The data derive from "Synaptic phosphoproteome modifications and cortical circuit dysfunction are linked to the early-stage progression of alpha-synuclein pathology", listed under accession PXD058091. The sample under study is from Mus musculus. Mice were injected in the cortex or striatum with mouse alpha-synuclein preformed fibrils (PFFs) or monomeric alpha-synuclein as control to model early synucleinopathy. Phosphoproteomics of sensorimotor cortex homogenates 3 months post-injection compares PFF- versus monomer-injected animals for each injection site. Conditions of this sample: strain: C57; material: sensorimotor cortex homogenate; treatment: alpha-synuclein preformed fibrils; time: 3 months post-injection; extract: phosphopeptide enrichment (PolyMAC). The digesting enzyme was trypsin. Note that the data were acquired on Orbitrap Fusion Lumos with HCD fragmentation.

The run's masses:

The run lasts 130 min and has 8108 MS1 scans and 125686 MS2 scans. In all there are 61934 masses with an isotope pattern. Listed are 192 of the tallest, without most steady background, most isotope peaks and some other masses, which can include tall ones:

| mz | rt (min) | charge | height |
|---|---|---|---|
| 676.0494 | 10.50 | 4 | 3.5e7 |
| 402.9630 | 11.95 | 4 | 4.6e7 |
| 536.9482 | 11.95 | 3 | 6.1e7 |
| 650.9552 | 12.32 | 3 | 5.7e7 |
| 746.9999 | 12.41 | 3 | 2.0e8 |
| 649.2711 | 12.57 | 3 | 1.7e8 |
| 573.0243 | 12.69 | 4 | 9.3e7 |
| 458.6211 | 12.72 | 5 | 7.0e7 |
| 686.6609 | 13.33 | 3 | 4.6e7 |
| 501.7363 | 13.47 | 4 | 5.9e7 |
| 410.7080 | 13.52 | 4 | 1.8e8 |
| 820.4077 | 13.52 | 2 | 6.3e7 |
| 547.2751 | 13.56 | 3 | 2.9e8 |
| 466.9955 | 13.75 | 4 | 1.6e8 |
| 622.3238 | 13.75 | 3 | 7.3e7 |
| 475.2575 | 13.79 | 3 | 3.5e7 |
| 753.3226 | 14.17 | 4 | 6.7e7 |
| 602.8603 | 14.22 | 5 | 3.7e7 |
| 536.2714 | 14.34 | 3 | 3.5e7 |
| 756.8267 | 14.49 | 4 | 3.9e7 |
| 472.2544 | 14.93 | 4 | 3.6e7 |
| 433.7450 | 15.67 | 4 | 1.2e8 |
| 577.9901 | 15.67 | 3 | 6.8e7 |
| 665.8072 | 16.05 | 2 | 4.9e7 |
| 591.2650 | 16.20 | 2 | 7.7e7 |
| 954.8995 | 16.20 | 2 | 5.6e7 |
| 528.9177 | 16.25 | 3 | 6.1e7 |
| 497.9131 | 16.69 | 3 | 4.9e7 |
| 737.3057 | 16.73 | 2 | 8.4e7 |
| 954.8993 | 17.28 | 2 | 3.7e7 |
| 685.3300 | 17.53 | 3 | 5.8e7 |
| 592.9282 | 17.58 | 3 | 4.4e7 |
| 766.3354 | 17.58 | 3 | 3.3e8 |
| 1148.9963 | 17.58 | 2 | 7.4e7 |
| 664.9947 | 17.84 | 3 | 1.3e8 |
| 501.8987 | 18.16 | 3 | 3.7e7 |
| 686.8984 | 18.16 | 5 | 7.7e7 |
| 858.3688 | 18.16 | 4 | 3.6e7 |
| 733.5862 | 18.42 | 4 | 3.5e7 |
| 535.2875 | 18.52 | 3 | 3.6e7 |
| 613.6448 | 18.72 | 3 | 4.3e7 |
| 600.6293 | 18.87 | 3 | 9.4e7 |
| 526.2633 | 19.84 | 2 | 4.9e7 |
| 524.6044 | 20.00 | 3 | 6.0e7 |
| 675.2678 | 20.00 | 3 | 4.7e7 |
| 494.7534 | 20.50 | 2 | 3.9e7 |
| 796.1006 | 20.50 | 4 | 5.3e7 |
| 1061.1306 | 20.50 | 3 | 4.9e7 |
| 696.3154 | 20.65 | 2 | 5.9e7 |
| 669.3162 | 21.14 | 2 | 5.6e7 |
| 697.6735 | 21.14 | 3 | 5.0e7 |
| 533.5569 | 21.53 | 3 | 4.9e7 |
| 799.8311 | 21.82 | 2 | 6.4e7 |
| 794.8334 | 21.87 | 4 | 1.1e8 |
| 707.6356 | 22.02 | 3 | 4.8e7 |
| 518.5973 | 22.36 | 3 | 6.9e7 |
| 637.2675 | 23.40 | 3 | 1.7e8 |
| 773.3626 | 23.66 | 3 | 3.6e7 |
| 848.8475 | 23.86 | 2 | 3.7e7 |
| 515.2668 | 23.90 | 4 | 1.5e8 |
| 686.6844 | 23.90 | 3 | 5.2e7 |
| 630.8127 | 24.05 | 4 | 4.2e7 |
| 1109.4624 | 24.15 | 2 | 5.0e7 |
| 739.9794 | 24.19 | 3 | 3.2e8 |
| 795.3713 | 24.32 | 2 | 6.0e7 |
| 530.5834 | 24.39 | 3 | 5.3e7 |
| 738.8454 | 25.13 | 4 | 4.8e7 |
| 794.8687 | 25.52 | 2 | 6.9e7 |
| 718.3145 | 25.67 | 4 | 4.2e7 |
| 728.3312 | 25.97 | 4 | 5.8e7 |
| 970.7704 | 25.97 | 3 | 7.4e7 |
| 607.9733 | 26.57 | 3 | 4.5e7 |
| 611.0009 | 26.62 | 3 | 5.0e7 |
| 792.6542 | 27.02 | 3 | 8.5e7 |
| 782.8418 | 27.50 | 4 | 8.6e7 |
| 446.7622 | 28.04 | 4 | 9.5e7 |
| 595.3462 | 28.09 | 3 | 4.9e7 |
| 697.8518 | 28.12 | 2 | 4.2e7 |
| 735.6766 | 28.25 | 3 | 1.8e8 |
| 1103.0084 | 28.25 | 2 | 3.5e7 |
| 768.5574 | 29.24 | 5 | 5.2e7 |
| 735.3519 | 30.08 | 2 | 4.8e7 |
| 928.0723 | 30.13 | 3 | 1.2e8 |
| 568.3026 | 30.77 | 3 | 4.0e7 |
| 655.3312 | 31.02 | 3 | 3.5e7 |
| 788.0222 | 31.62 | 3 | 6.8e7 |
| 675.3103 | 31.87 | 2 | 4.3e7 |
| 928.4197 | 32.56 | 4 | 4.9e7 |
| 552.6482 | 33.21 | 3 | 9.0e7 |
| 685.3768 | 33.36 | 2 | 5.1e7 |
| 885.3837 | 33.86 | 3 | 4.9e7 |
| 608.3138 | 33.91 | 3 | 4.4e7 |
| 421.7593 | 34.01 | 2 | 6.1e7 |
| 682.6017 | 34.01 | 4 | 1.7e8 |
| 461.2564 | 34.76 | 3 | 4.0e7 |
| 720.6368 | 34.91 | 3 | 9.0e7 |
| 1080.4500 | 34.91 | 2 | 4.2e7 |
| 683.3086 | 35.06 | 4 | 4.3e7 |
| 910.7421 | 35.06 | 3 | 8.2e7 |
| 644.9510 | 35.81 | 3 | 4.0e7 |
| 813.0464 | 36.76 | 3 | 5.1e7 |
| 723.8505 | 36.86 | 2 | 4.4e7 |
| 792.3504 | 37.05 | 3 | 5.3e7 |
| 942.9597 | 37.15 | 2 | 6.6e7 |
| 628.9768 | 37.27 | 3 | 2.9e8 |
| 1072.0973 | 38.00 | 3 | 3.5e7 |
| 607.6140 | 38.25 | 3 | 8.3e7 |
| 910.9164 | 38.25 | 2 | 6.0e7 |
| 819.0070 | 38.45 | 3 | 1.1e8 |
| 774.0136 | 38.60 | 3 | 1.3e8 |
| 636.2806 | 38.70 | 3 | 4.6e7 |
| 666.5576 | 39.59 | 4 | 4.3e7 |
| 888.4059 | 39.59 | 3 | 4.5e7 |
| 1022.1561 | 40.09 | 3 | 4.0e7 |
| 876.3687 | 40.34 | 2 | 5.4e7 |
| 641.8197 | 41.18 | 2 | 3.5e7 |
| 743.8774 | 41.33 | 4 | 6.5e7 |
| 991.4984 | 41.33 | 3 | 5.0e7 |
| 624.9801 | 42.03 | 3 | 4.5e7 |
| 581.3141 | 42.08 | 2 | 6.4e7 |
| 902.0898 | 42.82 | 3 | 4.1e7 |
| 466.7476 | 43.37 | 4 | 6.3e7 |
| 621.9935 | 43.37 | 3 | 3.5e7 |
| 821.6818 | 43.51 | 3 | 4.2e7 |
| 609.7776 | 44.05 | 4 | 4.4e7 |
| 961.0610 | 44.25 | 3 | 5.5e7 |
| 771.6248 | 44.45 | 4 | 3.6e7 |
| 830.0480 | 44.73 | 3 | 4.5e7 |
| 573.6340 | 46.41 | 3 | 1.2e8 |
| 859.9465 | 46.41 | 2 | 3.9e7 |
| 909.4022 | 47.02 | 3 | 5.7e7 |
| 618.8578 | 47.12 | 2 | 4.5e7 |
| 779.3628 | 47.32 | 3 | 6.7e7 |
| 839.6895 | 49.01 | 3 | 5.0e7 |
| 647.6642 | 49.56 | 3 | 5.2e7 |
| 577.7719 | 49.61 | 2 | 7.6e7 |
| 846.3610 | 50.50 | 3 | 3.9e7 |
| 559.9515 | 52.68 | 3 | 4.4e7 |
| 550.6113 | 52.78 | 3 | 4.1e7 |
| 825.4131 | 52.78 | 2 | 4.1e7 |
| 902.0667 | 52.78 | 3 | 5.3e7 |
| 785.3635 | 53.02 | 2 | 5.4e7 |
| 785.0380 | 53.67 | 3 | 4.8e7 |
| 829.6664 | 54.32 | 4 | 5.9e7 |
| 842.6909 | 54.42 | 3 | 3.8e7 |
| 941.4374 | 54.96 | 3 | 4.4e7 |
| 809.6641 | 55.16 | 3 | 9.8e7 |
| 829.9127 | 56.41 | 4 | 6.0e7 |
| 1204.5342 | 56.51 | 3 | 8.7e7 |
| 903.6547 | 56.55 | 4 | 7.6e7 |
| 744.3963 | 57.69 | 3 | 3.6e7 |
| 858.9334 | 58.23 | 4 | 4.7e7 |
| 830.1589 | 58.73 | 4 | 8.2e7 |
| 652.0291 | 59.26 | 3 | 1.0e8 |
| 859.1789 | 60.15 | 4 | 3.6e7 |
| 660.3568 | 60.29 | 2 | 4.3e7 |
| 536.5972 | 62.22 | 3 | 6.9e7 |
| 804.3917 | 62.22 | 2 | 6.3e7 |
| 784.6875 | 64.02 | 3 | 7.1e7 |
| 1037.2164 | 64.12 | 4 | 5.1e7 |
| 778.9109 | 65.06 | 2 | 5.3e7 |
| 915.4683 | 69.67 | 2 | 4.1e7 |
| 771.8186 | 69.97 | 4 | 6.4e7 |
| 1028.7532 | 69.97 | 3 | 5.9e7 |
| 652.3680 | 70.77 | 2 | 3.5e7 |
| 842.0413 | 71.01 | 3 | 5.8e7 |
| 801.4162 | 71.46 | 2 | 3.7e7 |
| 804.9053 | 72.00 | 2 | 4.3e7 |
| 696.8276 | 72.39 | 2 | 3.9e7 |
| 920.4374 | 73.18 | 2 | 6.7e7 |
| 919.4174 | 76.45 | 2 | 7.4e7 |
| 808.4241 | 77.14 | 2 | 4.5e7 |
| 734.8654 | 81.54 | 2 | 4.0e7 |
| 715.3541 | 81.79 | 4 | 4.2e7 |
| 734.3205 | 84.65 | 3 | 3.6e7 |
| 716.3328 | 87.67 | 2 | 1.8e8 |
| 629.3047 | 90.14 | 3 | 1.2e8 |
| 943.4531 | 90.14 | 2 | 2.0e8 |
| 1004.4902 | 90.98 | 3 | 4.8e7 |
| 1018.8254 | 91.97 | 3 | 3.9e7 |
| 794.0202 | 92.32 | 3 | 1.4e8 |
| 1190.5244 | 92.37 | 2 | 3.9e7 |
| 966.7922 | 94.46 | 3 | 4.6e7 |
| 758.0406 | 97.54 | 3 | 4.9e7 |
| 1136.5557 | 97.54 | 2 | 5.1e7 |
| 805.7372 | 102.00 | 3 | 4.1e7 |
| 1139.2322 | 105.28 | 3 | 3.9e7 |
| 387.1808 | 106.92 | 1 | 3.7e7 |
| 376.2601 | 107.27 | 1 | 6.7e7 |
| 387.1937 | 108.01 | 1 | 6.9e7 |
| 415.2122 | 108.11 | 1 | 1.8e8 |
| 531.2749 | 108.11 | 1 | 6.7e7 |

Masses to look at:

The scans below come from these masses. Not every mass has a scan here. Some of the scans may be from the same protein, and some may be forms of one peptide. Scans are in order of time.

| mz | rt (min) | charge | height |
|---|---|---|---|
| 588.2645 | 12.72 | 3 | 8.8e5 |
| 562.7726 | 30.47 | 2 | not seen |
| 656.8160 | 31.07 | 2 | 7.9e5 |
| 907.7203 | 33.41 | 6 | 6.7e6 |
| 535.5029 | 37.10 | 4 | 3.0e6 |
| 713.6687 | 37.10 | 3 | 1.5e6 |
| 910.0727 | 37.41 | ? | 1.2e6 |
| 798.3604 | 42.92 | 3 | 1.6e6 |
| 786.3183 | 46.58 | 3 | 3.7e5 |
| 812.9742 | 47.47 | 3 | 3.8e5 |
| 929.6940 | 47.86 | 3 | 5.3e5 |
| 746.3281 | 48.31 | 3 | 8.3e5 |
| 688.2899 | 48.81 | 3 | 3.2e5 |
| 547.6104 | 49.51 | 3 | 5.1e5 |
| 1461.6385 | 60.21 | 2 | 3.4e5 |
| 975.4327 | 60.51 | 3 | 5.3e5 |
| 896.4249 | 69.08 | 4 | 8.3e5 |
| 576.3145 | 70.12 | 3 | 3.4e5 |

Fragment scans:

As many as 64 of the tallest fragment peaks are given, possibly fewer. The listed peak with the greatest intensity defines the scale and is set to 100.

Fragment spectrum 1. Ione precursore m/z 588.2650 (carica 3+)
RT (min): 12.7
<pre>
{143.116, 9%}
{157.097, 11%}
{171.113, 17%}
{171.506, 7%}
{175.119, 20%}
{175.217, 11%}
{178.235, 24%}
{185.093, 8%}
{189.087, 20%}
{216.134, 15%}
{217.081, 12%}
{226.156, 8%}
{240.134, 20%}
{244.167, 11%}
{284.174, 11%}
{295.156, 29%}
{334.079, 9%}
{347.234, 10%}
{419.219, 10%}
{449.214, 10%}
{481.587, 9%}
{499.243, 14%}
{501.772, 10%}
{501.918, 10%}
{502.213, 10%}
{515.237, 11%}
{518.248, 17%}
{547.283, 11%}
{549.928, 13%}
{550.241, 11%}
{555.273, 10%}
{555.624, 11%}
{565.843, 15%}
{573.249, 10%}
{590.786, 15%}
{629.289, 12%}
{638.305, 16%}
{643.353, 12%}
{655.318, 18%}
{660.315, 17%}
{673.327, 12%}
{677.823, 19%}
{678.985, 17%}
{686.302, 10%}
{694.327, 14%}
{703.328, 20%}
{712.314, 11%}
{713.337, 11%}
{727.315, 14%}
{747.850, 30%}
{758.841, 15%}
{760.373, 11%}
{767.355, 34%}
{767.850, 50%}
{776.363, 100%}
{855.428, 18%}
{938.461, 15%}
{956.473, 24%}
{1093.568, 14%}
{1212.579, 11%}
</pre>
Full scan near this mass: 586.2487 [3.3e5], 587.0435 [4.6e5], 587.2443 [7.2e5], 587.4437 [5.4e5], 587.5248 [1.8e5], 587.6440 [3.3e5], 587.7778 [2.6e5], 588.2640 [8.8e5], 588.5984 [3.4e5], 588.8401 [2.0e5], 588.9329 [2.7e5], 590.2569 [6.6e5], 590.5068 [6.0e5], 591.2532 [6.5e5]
Fragment ions:
* 776.363 = y15-98^2
* 747.850 = y14-98^2
* 956.473 = y8
* 240.134 = b3-98
* 677.823 = y12^2
* 655.318 = y5
* 855.428 = y7
* 171.113 = b2
* 938.461 = y8-18
* 590.786 = y10^2
* 284.174 = y2
* 713.337 = y13^2
* 547.283 = y9^2
* 449.214 = b10-98^2
* 419.219 = y7-18^2
* 143.116 = a2
Peptide: LGS[Phospho]ASSSHTSIQENHK
Estimated confidence: 0.95
Protein: Calcium/calmodulin-dependent protein kinase type IV (Camk4, P08414)

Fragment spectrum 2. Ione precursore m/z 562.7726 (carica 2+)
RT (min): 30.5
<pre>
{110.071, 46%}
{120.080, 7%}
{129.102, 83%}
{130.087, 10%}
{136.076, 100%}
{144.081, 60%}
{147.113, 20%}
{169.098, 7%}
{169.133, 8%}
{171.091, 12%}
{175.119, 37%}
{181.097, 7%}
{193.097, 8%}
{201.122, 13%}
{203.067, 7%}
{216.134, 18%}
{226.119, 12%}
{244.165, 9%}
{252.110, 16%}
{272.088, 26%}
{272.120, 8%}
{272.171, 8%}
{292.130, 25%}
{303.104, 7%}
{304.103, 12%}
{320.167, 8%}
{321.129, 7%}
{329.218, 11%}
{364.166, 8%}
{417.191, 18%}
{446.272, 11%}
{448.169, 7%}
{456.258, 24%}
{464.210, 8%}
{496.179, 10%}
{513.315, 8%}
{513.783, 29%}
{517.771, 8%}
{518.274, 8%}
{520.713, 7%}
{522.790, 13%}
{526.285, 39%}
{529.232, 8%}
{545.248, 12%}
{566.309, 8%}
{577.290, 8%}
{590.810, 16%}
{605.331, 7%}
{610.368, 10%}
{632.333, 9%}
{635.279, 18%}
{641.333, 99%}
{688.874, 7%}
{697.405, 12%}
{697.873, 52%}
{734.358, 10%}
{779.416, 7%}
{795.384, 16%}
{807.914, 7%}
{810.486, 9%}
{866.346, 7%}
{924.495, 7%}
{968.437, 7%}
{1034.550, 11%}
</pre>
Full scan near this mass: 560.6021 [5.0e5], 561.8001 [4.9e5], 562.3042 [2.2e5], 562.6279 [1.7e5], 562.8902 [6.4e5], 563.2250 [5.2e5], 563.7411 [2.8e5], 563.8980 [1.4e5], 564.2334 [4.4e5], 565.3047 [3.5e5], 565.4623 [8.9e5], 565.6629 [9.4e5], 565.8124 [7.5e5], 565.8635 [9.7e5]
Fragment ions:
* 136.076 = imm. Y
* 129.102 = a2
* 147.113 = y1
* 635.279 = y6
* 130.087 = y1-17
* 734.358 = y7
* 364.166 = y3
* 320.167 = b3
* 968.437 = y9
Peptide: GVYAVGDVC[Carbamidomethyl]GK
Estimated confidence: 0.65
Protein: Glutathione reductase, mitochondrial (Gsr, P47791), if the peptide is right

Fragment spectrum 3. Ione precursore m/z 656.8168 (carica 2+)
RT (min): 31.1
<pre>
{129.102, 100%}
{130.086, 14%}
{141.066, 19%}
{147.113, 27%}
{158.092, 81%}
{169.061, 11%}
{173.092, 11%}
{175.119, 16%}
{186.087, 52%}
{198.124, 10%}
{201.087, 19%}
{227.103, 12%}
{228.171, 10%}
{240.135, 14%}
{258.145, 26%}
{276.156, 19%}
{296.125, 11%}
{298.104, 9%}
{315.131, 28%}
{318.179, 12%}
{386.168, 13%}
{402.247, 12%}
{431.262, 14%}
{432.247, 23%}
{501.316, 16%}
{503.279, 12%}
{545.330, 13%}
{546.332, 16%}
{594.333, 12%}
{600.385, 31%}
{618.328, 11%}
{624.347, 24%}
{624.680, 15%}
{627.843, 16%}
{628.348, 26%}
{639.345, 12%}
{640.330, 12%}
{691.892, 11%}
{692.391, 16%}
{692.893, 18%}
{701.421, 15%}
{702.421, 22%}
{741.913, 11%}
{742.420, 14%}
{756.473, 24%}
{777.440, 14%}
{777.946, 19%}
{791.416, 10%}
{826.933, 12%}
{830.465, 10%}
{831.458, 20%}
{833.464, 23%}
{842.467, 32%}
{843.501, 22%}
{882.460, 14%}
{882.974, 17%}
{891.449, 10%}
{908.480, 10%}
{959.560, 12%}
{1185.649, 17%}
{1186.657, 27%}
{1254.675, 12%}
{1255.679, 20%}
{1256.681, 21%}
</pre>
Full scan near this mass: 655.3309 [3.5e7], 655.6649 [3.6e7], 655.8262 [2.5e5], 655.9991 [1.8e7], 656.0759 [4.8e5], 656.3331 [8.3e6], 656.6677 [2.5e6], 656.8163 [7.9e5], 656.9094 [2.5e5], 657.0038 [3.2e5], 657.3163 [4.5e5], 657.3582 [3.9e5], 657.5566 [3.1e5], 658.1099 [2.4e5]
Fragment ions:
* 158.092 = y1-17
* 600.385 = y5
* 756.473 = y7
* 843.501 = y8
* 501.316 = y4
* 175.119 = y1
* 402.247 = y3
Peptide: GASS[Phospho]SSGVVVQVR
Estimated confidence: 0.40
Runners-up: GASSS[Phospho]SGVVVQVR (prob. 0.35); GAS[Phospho]SSSGVVVQVR (prob. 0.25)
Protein: Protein stum homolog (Stum, Q0VBF8)

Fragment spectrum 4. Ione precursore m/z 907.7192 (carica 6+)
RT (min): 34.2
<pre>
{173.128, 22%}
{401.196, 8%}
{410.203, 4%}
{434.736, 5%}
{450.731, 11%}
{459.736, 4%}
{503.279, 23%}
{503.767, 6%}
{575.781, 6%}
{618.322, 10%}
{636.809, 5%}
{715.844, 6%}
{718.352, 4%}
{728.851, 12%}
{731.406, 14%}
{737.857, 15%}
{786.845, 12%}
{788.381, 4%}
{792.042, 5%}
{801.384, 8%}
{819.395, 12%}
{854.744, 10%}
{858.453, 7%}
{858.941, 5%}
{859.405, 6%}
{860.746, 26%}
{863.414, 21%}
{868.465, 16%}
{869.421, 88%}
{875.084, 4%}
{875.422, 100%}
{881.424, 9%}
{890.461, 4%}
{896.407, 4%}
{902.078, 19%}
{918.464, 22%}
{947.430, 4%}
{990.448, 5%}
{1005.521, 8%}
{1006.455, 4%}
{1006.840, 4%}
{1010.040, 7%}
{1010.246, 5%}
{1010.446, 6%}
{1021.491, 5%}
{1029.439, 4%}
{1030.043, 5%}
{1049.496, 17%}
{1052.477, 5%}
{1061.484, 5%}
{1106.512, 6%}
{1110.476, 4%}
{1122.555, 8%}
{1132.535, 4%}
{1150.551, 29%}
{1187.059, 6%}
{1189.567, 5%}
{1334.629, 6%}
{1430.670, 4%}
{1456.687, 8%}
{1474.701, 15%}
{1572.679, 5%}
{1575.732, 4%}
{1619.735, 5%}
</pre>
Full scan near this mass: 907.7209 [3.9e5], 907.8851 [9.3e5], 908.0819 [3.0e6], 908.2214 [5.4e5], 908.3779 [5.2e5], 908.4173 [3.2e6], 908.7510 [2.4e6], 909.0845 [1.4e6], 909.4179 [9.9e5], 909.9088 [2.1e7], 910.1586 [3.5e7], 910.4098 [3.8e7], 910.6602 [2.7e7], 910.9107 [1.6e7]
Fragment ions: no ion series assigned
Peptide: none found

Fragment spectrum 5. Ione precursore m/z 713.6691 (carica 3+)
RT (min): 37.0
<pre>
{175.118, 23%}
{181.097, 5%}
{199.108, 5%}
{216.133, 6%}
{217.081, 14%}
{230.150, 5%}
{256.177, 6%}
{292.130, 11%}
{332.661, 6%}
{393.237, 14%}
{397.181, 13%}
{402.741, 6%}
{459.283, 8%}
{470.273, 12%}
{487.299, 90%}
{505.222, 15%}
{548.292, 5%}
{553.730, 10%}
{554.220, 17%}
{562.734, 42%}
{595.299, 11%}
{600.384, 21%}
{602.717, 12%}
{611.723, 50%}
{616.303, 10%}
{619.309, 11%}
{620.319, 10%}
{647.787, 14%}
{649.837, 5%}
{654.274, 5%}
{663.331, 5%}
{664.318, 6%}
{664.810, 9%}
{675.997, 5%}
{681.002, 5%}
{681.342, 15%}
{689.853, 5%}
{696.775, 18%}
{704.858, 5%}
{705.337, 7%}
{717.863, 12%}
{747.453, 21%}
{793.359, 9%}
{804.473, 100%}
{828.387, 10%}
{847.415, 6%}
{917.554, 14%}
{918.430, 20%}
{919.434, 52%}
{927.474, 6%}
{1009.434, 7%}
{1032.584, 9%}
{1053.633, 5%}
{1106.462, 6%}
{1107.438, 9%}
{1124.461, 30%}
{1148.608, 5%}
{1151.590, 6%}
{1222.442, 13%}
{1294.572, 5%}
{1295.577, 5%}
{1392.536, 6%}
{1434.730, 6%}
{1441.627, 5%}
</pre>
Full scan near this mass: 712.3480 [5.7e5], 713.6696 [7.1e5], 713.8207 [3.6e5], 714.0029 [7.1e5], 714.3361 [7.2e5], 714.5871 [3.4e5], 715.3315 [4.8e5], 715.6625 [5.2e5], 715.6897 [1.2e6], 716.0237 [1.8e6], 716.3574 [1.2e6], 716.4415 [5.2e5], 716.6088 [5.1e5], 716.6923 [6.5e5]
Fragment ions:
* 804.473 = y7
* 487.299 = y4
* 611.723 = b10^2
* 562.734 = b10-98^2
* 1124.461 = b10-98
* 175.118 = y1
* 600.384 = y5
* 747.453 = y6
* 696.775 = b12^2
* 505.222 = b9-98^2
* 393.237 = b3
* 217.081 = internal TD
* 647.787 = b12-98^2
* 917.554 = y8
* 397.181 = b7-98^2
* 1222.442 = b10
* 602.717 = b10-18^2
* 470.273 = y4-17
* 595.299 = b5
* 793.359 = b7-98
* 1032.584 = y9
* 459.283 = y8^2
* 1009.434 = b9-98
* 332.661 = b6-98^2
* 216.133 = internal SK
* 402.741 = y7^2
* 664.318 = b6-98
* 256.177 = b2
* 1392.536 = b12
* 1441.627 = b13-98
* 1295.577 = b12-98 isotope
* 681.002 = precursor-98^3
* 1294.572 = b12-98
Peptide: RVHSDS[Phospho]ETDDIGFIPSKR
Estimated confidence: 0.95
Protein: Disks large homolog 4 (Dlg4, Q62108)

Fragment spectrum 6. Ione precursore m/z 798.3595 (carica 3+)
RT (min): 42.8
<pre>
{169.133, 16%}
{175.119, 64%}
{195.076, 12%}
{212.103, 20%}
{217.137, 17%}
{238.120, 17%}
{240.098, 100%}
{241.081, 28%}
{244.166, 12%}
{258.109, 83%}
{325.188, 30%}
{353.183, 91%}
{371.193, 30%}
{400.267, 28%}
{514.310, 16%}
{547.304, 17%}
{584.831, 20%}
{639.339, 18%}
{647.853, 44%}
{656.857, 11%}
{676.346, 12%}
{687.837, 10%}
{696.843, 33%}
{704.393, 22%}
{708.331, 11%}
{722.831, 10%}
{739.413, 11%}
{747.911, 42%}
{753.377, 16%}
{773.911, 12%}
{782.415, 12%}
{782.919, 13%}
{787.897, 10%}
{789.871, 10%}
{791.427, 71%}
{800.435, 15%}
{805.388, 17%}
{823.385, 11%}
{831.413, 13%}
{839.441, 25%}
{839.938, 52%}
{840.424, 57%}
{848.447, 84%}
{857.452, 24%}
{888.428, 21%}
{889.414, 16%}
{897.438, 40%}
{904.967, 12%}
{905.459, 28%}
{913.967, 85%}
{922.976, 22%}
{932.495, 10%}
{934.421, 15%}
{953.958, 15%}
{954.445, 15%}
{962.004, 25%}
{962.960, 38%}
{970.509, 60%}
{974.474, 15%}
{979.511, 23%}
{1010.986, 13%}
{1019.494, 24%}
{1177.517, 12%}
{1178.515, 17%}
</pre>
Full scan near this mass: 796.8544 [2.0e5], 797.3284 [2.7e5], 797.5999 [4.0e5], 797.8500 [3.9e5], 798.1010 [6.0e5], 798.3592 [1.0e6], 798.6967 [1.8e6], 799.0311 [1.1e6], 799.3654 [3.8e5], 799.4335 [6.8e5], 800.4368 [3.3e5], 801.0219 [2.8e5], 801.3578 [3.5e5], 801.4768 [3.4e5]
Fragment ions:
* 240.098 = b2-18
* 353.183 = b3-18
* 258.109 = b2
* 175.119 = y1
* 897.438 = y17-98^2
* 962.960 = y18-98^2
* 696.843 = y13-98^2
* 371.193 = b3
* 241.081 = b2-17
* 400.267 = y3
* 1019.494 = y19-98^2
* 584.831 = y11-98^2
* 514.310 = y4
* 753.377 = y14-98^2
Peptide: EQLMNSSLGS[Phospho]GTASLRS[Phospho]NPKR
Estimated confidence: 0.35
Runners-up: EQLMNSSLGS[Phospho]GT[Phospho]ASLRSNPKR (prob. 0.25); EQLMNSSLGS[Phospho]GTAS[Phospho]LRSNPKR (prob. 0.20)
Protein: Disks large homolog 4 (Dlg4, Q62108), if the peptide is right

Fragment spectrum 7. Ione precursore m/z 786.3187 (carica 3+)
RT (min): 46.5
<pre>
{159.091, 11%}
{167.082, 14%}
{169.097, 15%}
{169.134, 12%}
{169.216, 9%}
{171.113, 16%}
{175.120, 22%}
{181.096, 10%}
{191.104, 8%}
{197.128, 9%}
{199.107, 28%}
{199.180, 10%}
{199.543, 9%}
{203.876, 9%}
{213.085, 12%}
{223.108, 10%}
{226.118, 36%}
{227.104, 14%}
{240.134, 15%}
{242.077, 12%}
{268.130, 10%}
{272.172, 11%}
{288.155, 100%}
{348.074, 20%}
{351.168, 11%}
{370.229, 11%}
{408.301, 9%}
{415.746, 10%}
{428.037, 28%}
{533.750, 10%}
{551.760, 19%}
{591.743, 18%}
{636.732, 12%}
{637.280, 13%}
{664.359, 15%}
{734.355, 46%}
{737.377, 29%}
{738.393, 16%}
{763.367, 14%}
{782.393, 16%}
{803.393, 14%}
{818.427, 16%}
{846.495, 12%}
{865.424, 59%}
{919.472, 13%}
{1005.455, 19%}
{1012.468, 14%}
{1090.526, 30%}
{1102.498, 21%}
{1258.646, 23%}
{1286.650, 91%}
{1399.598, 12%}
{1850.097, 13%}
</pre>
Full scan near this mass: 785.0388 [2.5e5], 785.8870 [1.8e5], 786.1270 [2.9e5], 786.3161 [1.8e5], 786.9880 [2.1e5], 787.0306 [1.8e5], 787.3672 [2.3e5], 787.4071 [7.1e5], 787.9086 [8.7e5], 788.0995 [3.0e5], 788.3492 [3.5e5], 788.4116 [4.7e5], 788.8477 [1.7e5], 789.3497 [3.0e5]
Fragment ions:
* 734.355 = y7
* 175.120 = y1
* 1102.498 = y11
* 1005.455 = y10
* 551.760 = y11^2
* 637.280 = y6
* 242.077 = b3-18
* 159.091 = imm. W
* 223.108 = y4-18^2
Peptide: GSDYSWSYQT[Phospho]PPSSPSSSNSR
Estimated confidence: 0.30
Runners-up: GSDYSWS[Phospho]YQTPPSSPSSSNSR (prob. 0.15); GSDY[Phospho]SWSYQTPPSSPSSSNSR (prob. 0.10); GSDYSWSY[Phospho]QTPPSSPSSSNSR (prob. 0.10)
Protein: Protein MTSS 2 (Mtss2, Q6P9S0), if the peptide is right

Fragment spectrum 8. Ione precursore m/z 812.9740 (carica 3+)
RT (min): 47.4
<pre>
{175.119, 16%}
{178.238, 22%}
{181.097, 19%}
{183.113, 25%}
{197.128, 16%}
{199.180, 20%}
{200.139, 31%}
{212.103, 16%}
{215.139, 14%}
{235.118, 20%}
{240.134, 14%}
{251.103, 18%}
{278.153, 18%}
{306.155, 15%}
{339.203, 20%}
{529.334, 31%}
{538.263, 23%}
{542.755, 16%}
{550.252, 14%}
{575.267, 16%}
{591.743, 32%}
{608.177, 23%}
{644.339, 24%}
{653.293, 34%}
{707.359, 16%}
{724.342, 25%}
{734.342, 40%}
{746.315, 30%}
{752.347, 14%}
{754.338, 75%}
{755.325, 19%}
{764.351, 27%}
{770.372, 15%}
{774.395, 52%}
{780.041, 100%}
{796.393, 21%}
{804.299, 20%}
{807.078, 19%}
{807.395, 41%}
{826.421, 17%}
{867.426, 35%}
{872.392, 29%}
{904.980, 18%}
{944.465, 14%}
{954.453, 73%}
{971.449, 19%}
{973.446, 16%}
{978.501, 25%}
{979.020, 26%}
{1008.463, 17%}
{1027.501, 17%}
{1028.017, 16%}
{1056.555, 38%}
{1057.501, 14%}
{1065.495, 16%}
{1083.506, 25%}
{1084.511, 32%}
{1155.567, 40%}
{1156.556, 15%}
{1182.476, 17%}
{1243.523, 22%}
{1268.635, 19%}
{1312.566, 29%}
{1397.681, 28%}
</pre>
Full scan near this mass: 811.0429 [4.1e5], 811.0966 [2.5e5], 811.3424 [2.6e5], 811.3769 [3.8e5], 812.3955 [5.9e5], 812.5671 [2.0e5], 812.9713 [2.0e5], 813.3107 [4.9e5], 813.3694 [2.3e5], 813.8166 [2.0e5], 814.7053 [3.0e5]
Fragment ions:
* 734.342 = y7
* 591.743 = y11^2
* 1182.476 = y11
* 175.119 = y1
* 542.755 = y11-98^2
* 550.252 = y5
Peptide: GSDYS[Phospho]WSYQTPPSS[Phospho]PSSSNSR
Estimated confidence: 0.15
Runners-up: GSDYSWSYQT[Phospho]PPSS[Phospho]PSSSNSR (prob. 0.15); GS[Phospho]DYSWSYQTPPSS[Phospho]PSSSNSR (prob. 0.10); GSDYSWS[Phospho]YQTPPSS[Phospho]PSSSNSR (prob. 0.10)
Protein: Protein MTSS 2 (Mtss2, Q6P9S0), if the peptide is right

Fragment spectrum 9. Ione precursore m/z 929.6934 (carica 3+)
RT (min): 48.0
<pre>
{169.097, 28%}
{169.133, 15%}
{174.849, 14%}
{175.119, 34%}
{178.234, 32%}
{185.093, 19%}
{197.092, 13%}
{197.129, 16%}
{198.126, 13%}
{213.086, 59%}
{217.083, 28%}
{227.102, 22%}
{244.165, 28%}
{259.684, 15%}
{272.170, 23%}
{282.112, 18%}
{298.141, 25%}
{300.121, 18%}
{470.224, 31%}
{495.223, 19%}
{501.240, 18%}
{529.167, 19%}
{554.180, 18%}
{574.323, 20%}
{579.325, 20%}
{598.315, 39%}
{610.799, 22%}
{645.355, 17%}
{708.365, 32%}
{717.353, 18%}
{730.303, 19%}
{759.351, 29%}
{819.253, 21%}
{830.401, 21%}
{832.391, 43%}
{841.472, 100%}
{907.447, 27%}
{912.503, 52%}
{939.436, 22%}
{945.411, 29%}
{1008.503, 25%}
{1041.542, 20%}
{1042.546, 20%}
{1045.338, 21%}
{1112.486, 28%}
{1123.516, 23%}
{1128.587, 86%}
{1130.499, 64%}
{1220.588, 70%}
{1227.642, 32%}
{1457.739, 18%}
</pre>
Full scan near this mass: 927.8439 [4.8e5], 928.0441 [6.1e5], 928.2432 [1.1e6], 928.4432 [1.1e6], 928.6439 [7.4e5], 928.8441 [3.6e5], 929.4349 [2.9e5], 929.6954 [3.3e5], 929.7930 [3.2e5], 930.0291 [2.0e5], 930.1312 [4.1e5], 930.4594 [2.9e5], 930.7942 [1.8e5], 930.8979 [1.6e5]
Fragment ions:
* 1220.588 = y11
* 175.119 = y1
* 708.365 = y6
* 907.447 = y8
* 1008.503 = y9
* 1123.516 = y10
* 610.799 = y11^2
* 819.253 = b7-98
* 1045.338 = b9-98
* 579.325 = y5
Peptide: S[Phospho]C[Carbamidomethyl]EEESDPEPDPDPDTQAEAYVAR
Estimated confidence: 0.85
Runners-up: SC[Carbamidomethyl]EEES[Phospho]DPEPDPDPDTQAEAYVAR (prob. 0.05)
Protein: F-box/WD repeat-containing protein 9 (Fbxw9, F8VPX2)

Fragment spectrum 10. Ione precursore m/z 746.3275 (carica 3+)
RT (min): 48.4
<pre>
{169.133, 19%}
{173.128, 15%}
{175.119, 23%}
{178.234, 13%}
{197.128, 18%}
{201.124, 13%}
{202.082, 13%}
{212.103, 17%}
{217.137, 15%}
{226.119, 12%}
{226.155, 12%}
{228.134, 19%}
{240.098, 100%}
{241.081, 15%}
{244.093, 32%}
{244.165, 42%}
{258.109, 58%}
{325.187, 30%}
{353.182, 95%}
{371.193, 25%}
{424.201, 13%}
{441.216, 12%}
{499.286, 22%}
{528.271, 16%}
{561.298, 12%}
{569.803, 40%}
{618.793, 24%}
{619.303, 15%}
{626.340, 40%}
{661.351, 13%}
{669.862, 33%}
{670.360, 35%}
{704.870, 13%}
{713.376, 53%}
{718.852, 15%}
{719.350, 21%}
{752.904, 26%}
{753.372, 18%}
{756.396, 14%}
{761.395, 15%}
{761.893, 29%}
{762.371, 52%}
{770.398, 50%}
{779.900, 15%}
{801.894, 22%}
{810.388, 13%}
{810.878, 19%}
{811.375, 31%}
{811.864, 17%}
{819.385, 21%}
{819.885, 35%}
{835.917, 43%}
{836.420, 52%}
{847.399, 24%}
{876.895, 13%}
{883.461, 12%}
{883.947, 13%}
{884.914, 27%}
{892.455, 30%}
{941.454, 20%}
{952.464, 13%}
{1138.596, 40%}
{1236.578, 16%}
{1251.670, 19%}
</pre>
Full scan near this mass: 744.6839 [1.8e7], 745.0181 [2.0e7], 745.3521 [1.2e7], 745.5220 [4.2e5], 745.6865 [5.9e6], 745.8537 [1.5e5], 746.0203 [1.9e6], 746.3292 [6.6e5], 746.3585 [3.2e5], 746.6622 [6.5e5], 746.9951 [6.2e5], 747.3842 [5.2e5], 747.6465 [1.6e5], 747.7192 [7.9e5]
Fragment ions:
* 240.098 = b2-18
* 353.182 = b3-18
* 258.109 = b2
* 762.371 = y15-98^2
* 244.165 = y2
* 819.885 = y16-98^2 isotope
* 884.914 = y17-98^2
* 371.193 = b3
* 618.793 = y12-98^2
* 819.385 = y16-98^2
* 719.350 = y14-98^2 isotope
* 941.454 = y18-98^2
* 1236.578 = y12-98
* 718.852 = y14-98^2
* 241.081 = b2-17
* 952.464 = y8
* 226.155 = y2-18
* 441.216 = y7^2
Peptide: EQLMNSSLGS[Phospho]GTASLRS[Phospho]NPK
Estimated confidence: 0.30
Runners-up: EQLMNSSLGS[Phospho]GTAS[Phospho]LRSNPK (prob. 0.30); EQLMNSSLGSGT[Phospho]ASLRS[Phospho]NPK (prob. 0.15); EQLMNSSLGSGT[Phospho]AS[Phospho]LRSNPK (prob. 0.10)
Protein: Disks large homolog 4 (Dlg4, Q62108)

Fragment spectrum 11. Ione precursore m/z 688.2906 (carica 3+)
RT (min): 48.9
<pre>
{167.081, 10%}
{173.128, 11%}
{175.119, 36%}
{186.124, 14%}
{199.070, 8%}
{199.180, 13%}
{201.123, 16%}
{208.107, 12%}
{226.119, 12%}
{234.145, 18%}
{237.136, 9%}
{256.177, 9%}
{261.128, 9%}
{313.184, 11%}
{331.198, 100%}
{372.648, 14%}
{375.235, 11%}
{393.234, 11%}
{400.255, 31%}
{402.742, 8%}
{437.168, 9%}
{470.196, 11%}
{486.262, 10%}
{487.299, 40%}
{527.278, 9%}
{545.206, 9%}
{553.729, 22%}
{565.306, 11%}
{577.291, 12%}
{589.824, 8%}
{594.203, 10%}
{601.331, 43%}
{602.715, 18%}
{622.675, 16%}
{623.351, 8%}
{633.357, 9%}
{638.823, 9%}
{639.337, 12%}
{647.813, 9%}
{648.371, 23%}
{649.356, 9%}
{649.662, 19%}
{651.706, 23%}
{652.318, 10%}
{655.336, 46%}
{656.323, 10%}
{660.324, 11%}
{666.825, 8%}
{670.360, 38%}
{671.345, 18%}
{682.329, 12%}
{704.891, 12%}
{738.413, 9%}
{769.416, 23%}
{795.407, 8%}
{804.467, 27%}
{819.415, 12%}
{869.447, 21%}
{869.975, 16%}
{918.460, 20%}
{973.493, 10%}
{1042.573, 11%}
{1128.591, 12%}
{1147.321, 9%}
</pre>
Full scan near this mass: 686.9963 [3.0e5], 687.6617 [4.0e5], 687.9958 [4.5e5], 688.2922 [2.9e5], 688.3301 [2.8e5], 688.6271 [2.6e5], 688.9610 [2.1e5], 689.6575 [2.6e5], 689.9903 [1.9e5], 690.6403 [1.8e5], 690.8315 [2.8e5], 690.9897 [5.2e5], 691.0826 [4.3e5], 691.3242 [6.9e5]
Fragment ions:
* 331.198 = y3
* 648.371 = y6
* 651.706 = b10^2
* 234.145 = y2
* 602.715 = b10-98^2
* 372.648 = b6-98^2
* 313.184 = y3-18
* 393.234 = b3
* 973.493 = y9-18
* 437.168 = b7-98^2
* 256.177 = b2
* 545.206 = b9-98^2
Peptide: RVHS[Phospho]DS[Phospho]ETDDIGFIPSK
Estimated confidence: 0.95
Protein: Disks large homolog 4 (Dlg4, Q62108)

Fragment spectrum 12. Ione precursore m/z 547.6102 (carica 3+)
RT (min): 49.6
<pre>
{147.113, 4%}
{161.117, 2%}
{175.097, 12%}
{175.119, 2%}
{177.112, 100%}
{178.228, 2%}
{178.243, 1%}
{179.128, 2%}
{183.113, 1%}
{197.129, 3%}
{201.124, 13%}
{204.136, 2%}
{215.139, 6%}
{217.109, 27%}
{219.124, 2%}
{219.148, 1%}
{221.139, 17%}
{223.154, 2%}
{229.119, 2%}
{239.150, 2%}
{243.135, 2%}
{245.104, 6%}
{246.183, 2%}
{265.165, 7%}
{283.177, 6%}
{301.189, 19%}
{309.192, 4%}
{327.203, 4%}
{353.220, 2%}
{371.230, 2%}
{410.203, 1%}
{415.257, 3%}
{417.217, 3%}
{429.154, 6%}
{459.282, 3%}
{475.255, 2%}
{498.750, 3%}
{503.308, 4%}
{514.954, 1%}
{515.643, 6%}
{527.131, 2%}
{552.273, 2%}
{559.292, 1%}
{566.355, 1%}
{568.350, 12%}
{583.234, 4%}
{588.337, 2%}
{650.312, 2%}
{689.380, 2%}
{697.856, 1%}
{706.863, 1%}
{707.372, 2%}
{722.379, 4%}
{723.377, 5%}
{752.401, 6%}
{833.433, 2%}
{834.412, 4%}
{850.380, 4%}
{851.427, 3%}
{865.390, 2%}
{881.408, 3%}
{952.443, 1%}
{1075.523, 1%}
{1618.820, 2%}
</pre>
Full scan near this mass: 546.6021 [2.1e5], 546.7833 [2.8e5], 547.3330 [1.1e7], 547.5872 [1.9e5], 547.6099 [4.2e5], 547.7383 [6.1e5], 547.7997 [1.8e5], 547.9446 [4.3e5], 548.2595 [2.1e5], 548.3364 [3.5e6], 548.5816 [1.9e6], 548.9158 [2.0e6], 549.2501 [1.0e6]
Fragment ions:
* 201.124 = a2
* 147.113 = y1
* 881.408 = b8
* 650.312 = y12^2
* 229.119 = b2
* 689.380 = y6
* 246.183 = y2
* 588.337 = y5
* 475.255 = y4
* 697.856 = y13-18^2
* 706.863 = y13^2
* 952.443 = b9
* 1075.523 = y10
Peptide: DLLSHEDAATLNDVK
Estimated confidence: 0.90
Protein: Calcium uniporter protein, mitochondrial (Mcu, Q3UMR5)

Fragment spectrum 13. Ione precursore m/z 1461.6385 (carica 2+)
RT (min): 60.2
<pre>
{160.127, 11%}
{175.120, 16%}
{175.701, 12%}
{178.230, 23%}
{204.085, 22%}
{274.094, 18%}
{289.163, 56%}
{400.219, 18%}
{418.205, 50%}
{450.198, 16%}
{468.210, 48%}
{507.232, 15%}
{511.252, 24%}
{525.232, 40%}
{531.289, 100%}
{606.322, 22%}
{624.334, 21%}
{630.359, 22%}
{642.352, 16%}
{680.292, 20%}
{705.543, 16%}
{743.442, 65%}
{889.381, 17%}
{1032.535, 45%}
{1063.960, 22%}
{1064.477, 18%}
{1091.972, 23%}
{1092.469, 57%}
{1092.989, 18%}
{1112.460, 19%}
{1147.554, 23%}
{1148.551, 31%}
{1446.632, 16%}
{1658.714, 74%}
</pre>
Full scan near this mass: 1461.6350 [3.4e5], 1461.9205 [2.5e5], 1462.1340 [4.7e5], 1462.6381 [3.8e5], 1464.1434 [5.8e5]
Fragment ions:
* 531.289 = y4
* 1658.714 = y15-98
* 743.442 = y6
* 1092.469 = y21-98^2 isotope
* 289.163 = y2
* 418.205 = y3
* 468.210 = internal PGPTD
* 1032.535 = y9
* 1148.551 = b13-18
* 1147.554 = y10
* 1091.972 = y21-98^2
* 630.359 = y5
* 624.334 = b7-18
* 1112.460 = y20^2
* 1446.632 = y13-98
* 642.352 = b7
* 175.120 = y1
Peptide: LTGPSSVGPGPTDPDS[Phospho]DDDSSDLVIENR
Estimated confidence: 0.90
Protein: Partitioning defective 6 homolog alpha (Pard6a, Q9Z101)

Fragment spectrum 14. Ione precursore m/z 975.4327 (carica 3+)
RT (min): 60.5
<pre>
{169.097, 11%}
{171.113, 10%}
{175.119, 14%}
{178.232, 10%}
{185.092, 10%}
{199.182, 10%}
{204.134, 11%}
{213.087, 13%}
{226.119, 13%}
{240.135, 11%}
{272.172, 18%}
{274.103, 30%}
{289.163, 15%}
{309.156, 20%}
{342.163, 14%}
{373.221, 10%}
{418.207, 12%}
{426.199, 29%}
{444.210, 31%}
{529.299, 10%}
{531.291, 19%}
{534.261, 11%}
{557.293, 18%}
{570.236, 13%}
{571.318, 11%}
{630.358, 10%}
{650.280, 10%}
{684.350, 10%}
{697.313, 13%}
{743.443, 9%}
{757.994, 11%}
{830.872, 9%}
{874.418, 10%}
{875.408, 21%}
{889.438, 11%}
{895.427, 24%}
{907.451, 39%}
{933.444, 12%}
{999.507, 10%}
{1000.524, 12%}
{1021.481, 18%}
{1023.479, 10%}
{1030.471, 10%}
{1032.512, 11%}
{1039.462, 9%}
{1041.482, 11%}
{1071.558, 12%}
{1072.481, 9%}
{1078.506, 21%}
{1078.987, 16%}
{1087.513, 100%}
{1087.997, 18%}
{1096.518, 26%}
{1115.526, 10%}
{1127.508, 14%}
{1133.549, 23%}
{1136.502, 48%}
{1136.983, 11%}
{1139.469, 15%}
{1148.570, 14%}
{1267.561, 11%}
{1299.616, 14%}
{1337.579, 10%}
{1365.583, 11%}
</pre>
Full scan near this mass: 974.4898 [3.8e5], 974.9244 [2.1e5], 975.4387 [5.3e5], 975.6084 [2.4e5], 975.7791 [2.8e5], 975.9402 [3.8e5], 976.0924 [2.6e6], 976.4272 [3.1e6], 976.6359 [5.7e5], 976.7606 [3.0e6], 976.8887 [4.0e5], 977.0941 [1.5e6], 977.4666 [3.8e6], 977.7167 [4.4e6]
Fragment ions:
* 531.291 = y4
* 289.163 = y2
* 175.119 = y1
* 1148.570 = b13-98
* 418.207 = y3
* 1030.471 = b11
* 630.358 = y5
* 743.443 = y6
* 1072.481 = y20^2
Peptide: LTGPSS[Phospho]VGPGPTDPDSDDDSSDLVIENR picked at isotope +2
Estimated confidence: 0.25
Runners-up: LTGPS[Phospho]SVGPGPTDPDSDDDSSDLVIENR picked at isotope +2 (prob. 0.25); LT[Phospho]GPSSVGPGPTDPDSDDDSSDLVIENR picked at isotope +2 (prob. 0.15); LTGPSSVGPGPTDPDSDDDSS[Phospho]DLVIENR picked at isotope +2 (prob. 0.10)
Protein: Partitioning defective 6 homolog alpha (Pard6a, Q9Z101), if the peptide is right

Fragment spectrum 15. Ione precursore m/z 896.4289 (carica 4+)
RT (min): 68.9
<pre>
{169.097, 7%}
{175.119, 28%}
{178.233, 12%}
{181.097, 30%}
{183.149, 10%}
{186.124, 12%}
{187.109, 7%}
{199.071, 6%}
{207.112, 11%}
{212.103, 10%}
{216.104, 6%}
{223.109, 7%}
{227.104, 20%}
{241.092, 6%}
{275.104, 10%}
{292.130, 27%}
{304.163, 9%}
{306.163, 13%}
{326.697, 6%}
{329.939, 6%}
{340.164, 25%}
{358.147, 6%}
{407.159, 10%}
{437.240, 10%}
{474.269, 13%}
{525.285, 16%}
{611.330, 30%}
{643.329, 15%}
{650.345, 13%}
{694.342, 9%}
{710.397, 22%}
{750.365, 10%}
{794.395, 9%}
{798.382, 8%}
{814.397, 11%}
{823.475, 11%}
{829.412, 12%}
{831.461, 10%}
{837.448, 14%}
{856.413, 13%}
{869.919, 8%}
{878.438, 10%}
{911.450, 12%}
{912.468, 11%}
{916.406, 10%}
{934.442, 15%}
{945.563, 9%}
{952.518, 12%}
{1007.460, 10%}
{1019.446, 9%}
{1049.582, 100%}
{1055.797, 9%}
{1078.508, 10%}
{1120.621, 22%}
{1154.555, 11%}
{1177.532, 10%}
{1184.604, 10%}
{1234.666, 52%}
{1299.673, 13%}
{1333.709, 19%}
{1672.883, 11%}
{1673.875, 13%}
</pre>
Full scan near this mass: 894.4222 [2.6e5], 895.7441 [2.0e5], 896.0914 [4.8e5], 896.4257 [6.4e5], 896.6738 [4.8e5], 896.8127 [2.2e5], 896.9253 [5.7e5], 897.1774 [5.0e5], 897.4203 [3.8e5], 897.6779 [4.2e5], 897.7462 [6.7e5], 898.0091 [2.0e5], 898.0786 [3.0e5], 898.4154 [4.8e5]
Fragment ions:
* 1049.582 = y9
* 1234.666 = y11
* 611.330 = y5
* 175.119 = y1
* 292.130 = b2
* 340.164 = internal PNQ
* 710.397 = y6
* 1120.621 = y10
* 227.104 = internal PE
* 1333.709 = y12
* 525.285 = y9^2
* 474.269 = y4
* 306.163 = y5^2
* 1673.875 = y15 isotope
* 952.518 = y8
* 823.475 = y7
* 1672.883 = y15
* 275.104 = b2-17
* 437.240 = internal PPLE
* 212.103 = internal PN
* 407.159 = b3
* 304.163 = y2
* 169.097 = internal PA
Peptide: YQDEDTPPLEHS[Phospho]PAHLPNQVNAPELVHVAER
Estimated confidence: 0.50
Runners-up: YQDEDT[Phospho]PPLEHSPAHLPNQVNAPELVHVAER (prob. 0.35)
Protein: a variant or close relative of Disks large homolog 4 (Dlg4, Q62108)

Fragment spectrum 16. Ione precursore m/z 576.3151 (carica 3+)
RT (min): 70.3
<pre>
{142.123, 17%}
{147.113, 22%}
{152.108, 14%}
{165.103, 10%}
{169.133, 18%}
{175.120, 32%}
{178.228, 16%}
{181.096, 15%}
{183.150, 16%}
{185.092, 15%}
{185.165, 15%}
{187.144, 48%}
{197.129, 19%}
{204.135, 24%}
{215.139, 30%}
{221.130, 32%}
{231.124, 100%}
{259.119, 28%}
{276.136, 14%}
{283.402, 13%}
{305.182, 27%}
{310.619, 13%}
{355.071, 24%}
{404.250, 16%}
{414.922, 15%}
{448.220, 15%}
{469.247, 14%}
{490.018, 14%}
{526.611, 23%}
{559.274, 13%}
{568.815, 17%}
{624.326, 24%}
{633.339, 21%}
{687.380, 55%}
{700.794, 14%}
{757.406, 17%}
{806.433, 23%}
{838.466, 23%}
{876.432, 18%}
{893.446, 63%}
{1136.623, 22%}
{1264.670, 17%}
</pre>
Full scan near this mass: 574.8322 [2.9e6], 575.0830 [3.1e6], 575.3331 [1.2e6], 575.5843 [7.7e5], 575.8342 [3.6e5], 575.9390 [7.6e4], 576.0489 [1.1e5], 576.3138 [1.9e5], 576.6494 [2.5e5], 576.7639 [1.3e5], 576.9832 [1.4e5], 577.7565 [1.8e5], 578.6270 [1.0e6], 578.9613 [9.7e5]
Fragment ions:
* 687.380 = y6
* 187.144 = a2
* 215.139 = b2
* 305.182 = y3
* 204.135 = y2
* 624.326 = y11-17^2
* 806.433 = y7-18
* 1136.623 = y10
* 147.113 = y1
* 197.129 = b2-18
* 1264.670 = y11
* 568.815 = y10^2
* 404.250 = y4
* 448.220 = internal TFQA
Peptide: LTTFQALQHPWVTGK
Estimated confidence: 0.99
Protein: Calcium/calmodulin-dependent protein kinase type IV (Camk4, P08414)

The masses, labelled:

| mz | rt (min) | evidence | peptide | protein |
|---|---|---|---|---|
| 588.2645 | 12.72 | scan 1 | LGS[Phospho]ASSSHTSIQENHK | Camk4 |
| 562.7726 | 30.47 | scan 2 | GVYAVGDVC[Carbamidomethyl]GK (uncertain) | Gsr, if the peptide is right |
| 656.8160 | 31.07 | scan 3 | GASS[Phospho]SSGVVVQVR (site uncertain) | Stum |
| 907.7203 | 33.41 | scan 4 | unlabelled | - |
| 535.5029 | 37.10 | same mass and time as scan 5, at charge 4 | RVHSDS[Phospho]ETDDIGFIPSKR | Dlg4 |
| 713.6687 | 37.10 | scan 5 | RVHSDS[Phospho]ETDDIGFIPSKR | Dlg4 |
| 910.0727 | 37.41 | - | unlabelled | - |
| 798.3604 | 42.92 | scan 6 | EQLMNSSLGS[Phospho]GTASLRS[Phospho]NPKR (only a guess) | Dlg4, if the peptide is right |
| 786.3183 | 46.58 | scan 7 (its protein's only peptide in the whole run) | GSDYSWSYQT[Phospho]PPSSPSSSNSR (only a guess) | Mtss2, if the peptide is right (rests on one peptide) |
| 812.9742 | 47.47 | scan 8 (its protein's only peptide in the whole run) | GSDYS[Phospho]WSYQTPPSS[Phospho]PSSSNSR (only a guess) | Mtss2, if the peptide is right (rests on one peptide) |
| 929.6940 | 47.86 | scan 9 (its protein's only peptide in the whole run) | S[Phospho]C[Carbamidomethyl]EEESDPEPDPDPDTQAEAYVAR (site uncertain) | Fbxw9 (rests on one peptide) |
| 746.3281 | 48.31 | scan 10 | EQLMNSSLGS[Phospho]GTASLRS[Phospho]NPK (site uncertain) | Dlg4 |
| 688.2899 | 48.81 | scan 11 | RVHS[Phospho]DS[Phospho]ETDDIGFIPSK | Dlg4 |
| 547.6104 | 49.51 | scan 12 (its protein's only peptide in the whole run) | DLLSHEDAATLNDVK | Mcu (rests on one peptide) |
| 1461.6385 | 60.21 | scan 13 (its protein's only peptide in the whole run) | LTGPSSVGPGPTDPDS[Phospho]DDDSSDLVIENR | Pard6a (rests on one peptide) |
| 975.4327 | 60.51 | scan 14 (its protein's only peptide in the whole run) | LTGPSS[Phospho]VGPGPTDPDSDDDSSDLVIENR picked at isotope +2 (only a guess) | Pard6a, if the peptide is right (rests on one peptide) |
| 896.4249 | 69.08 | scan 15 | YQDEDTPPLEHS[Phospho]PAHLPNQVNAPELVHVAER (site uncertain) | a variant or close relative of Dlg4 |
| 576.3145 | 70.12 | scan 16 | LTTFQALQHPWVTGK | Camk4 |

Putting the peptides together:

- Scans 1 and 16: 2 peptides of Calcium/calmodulin-dependent protein kinase type IV (Camk4, P08414). These scans cover residues 285-299 and 335-350 of its 469 residues.
- Scans 5, 10, 11 and 15: 4 peptides of Disks large homolog 4 (Dlg4, Q62108) or of its close relatives. Scan 6 may belong here too.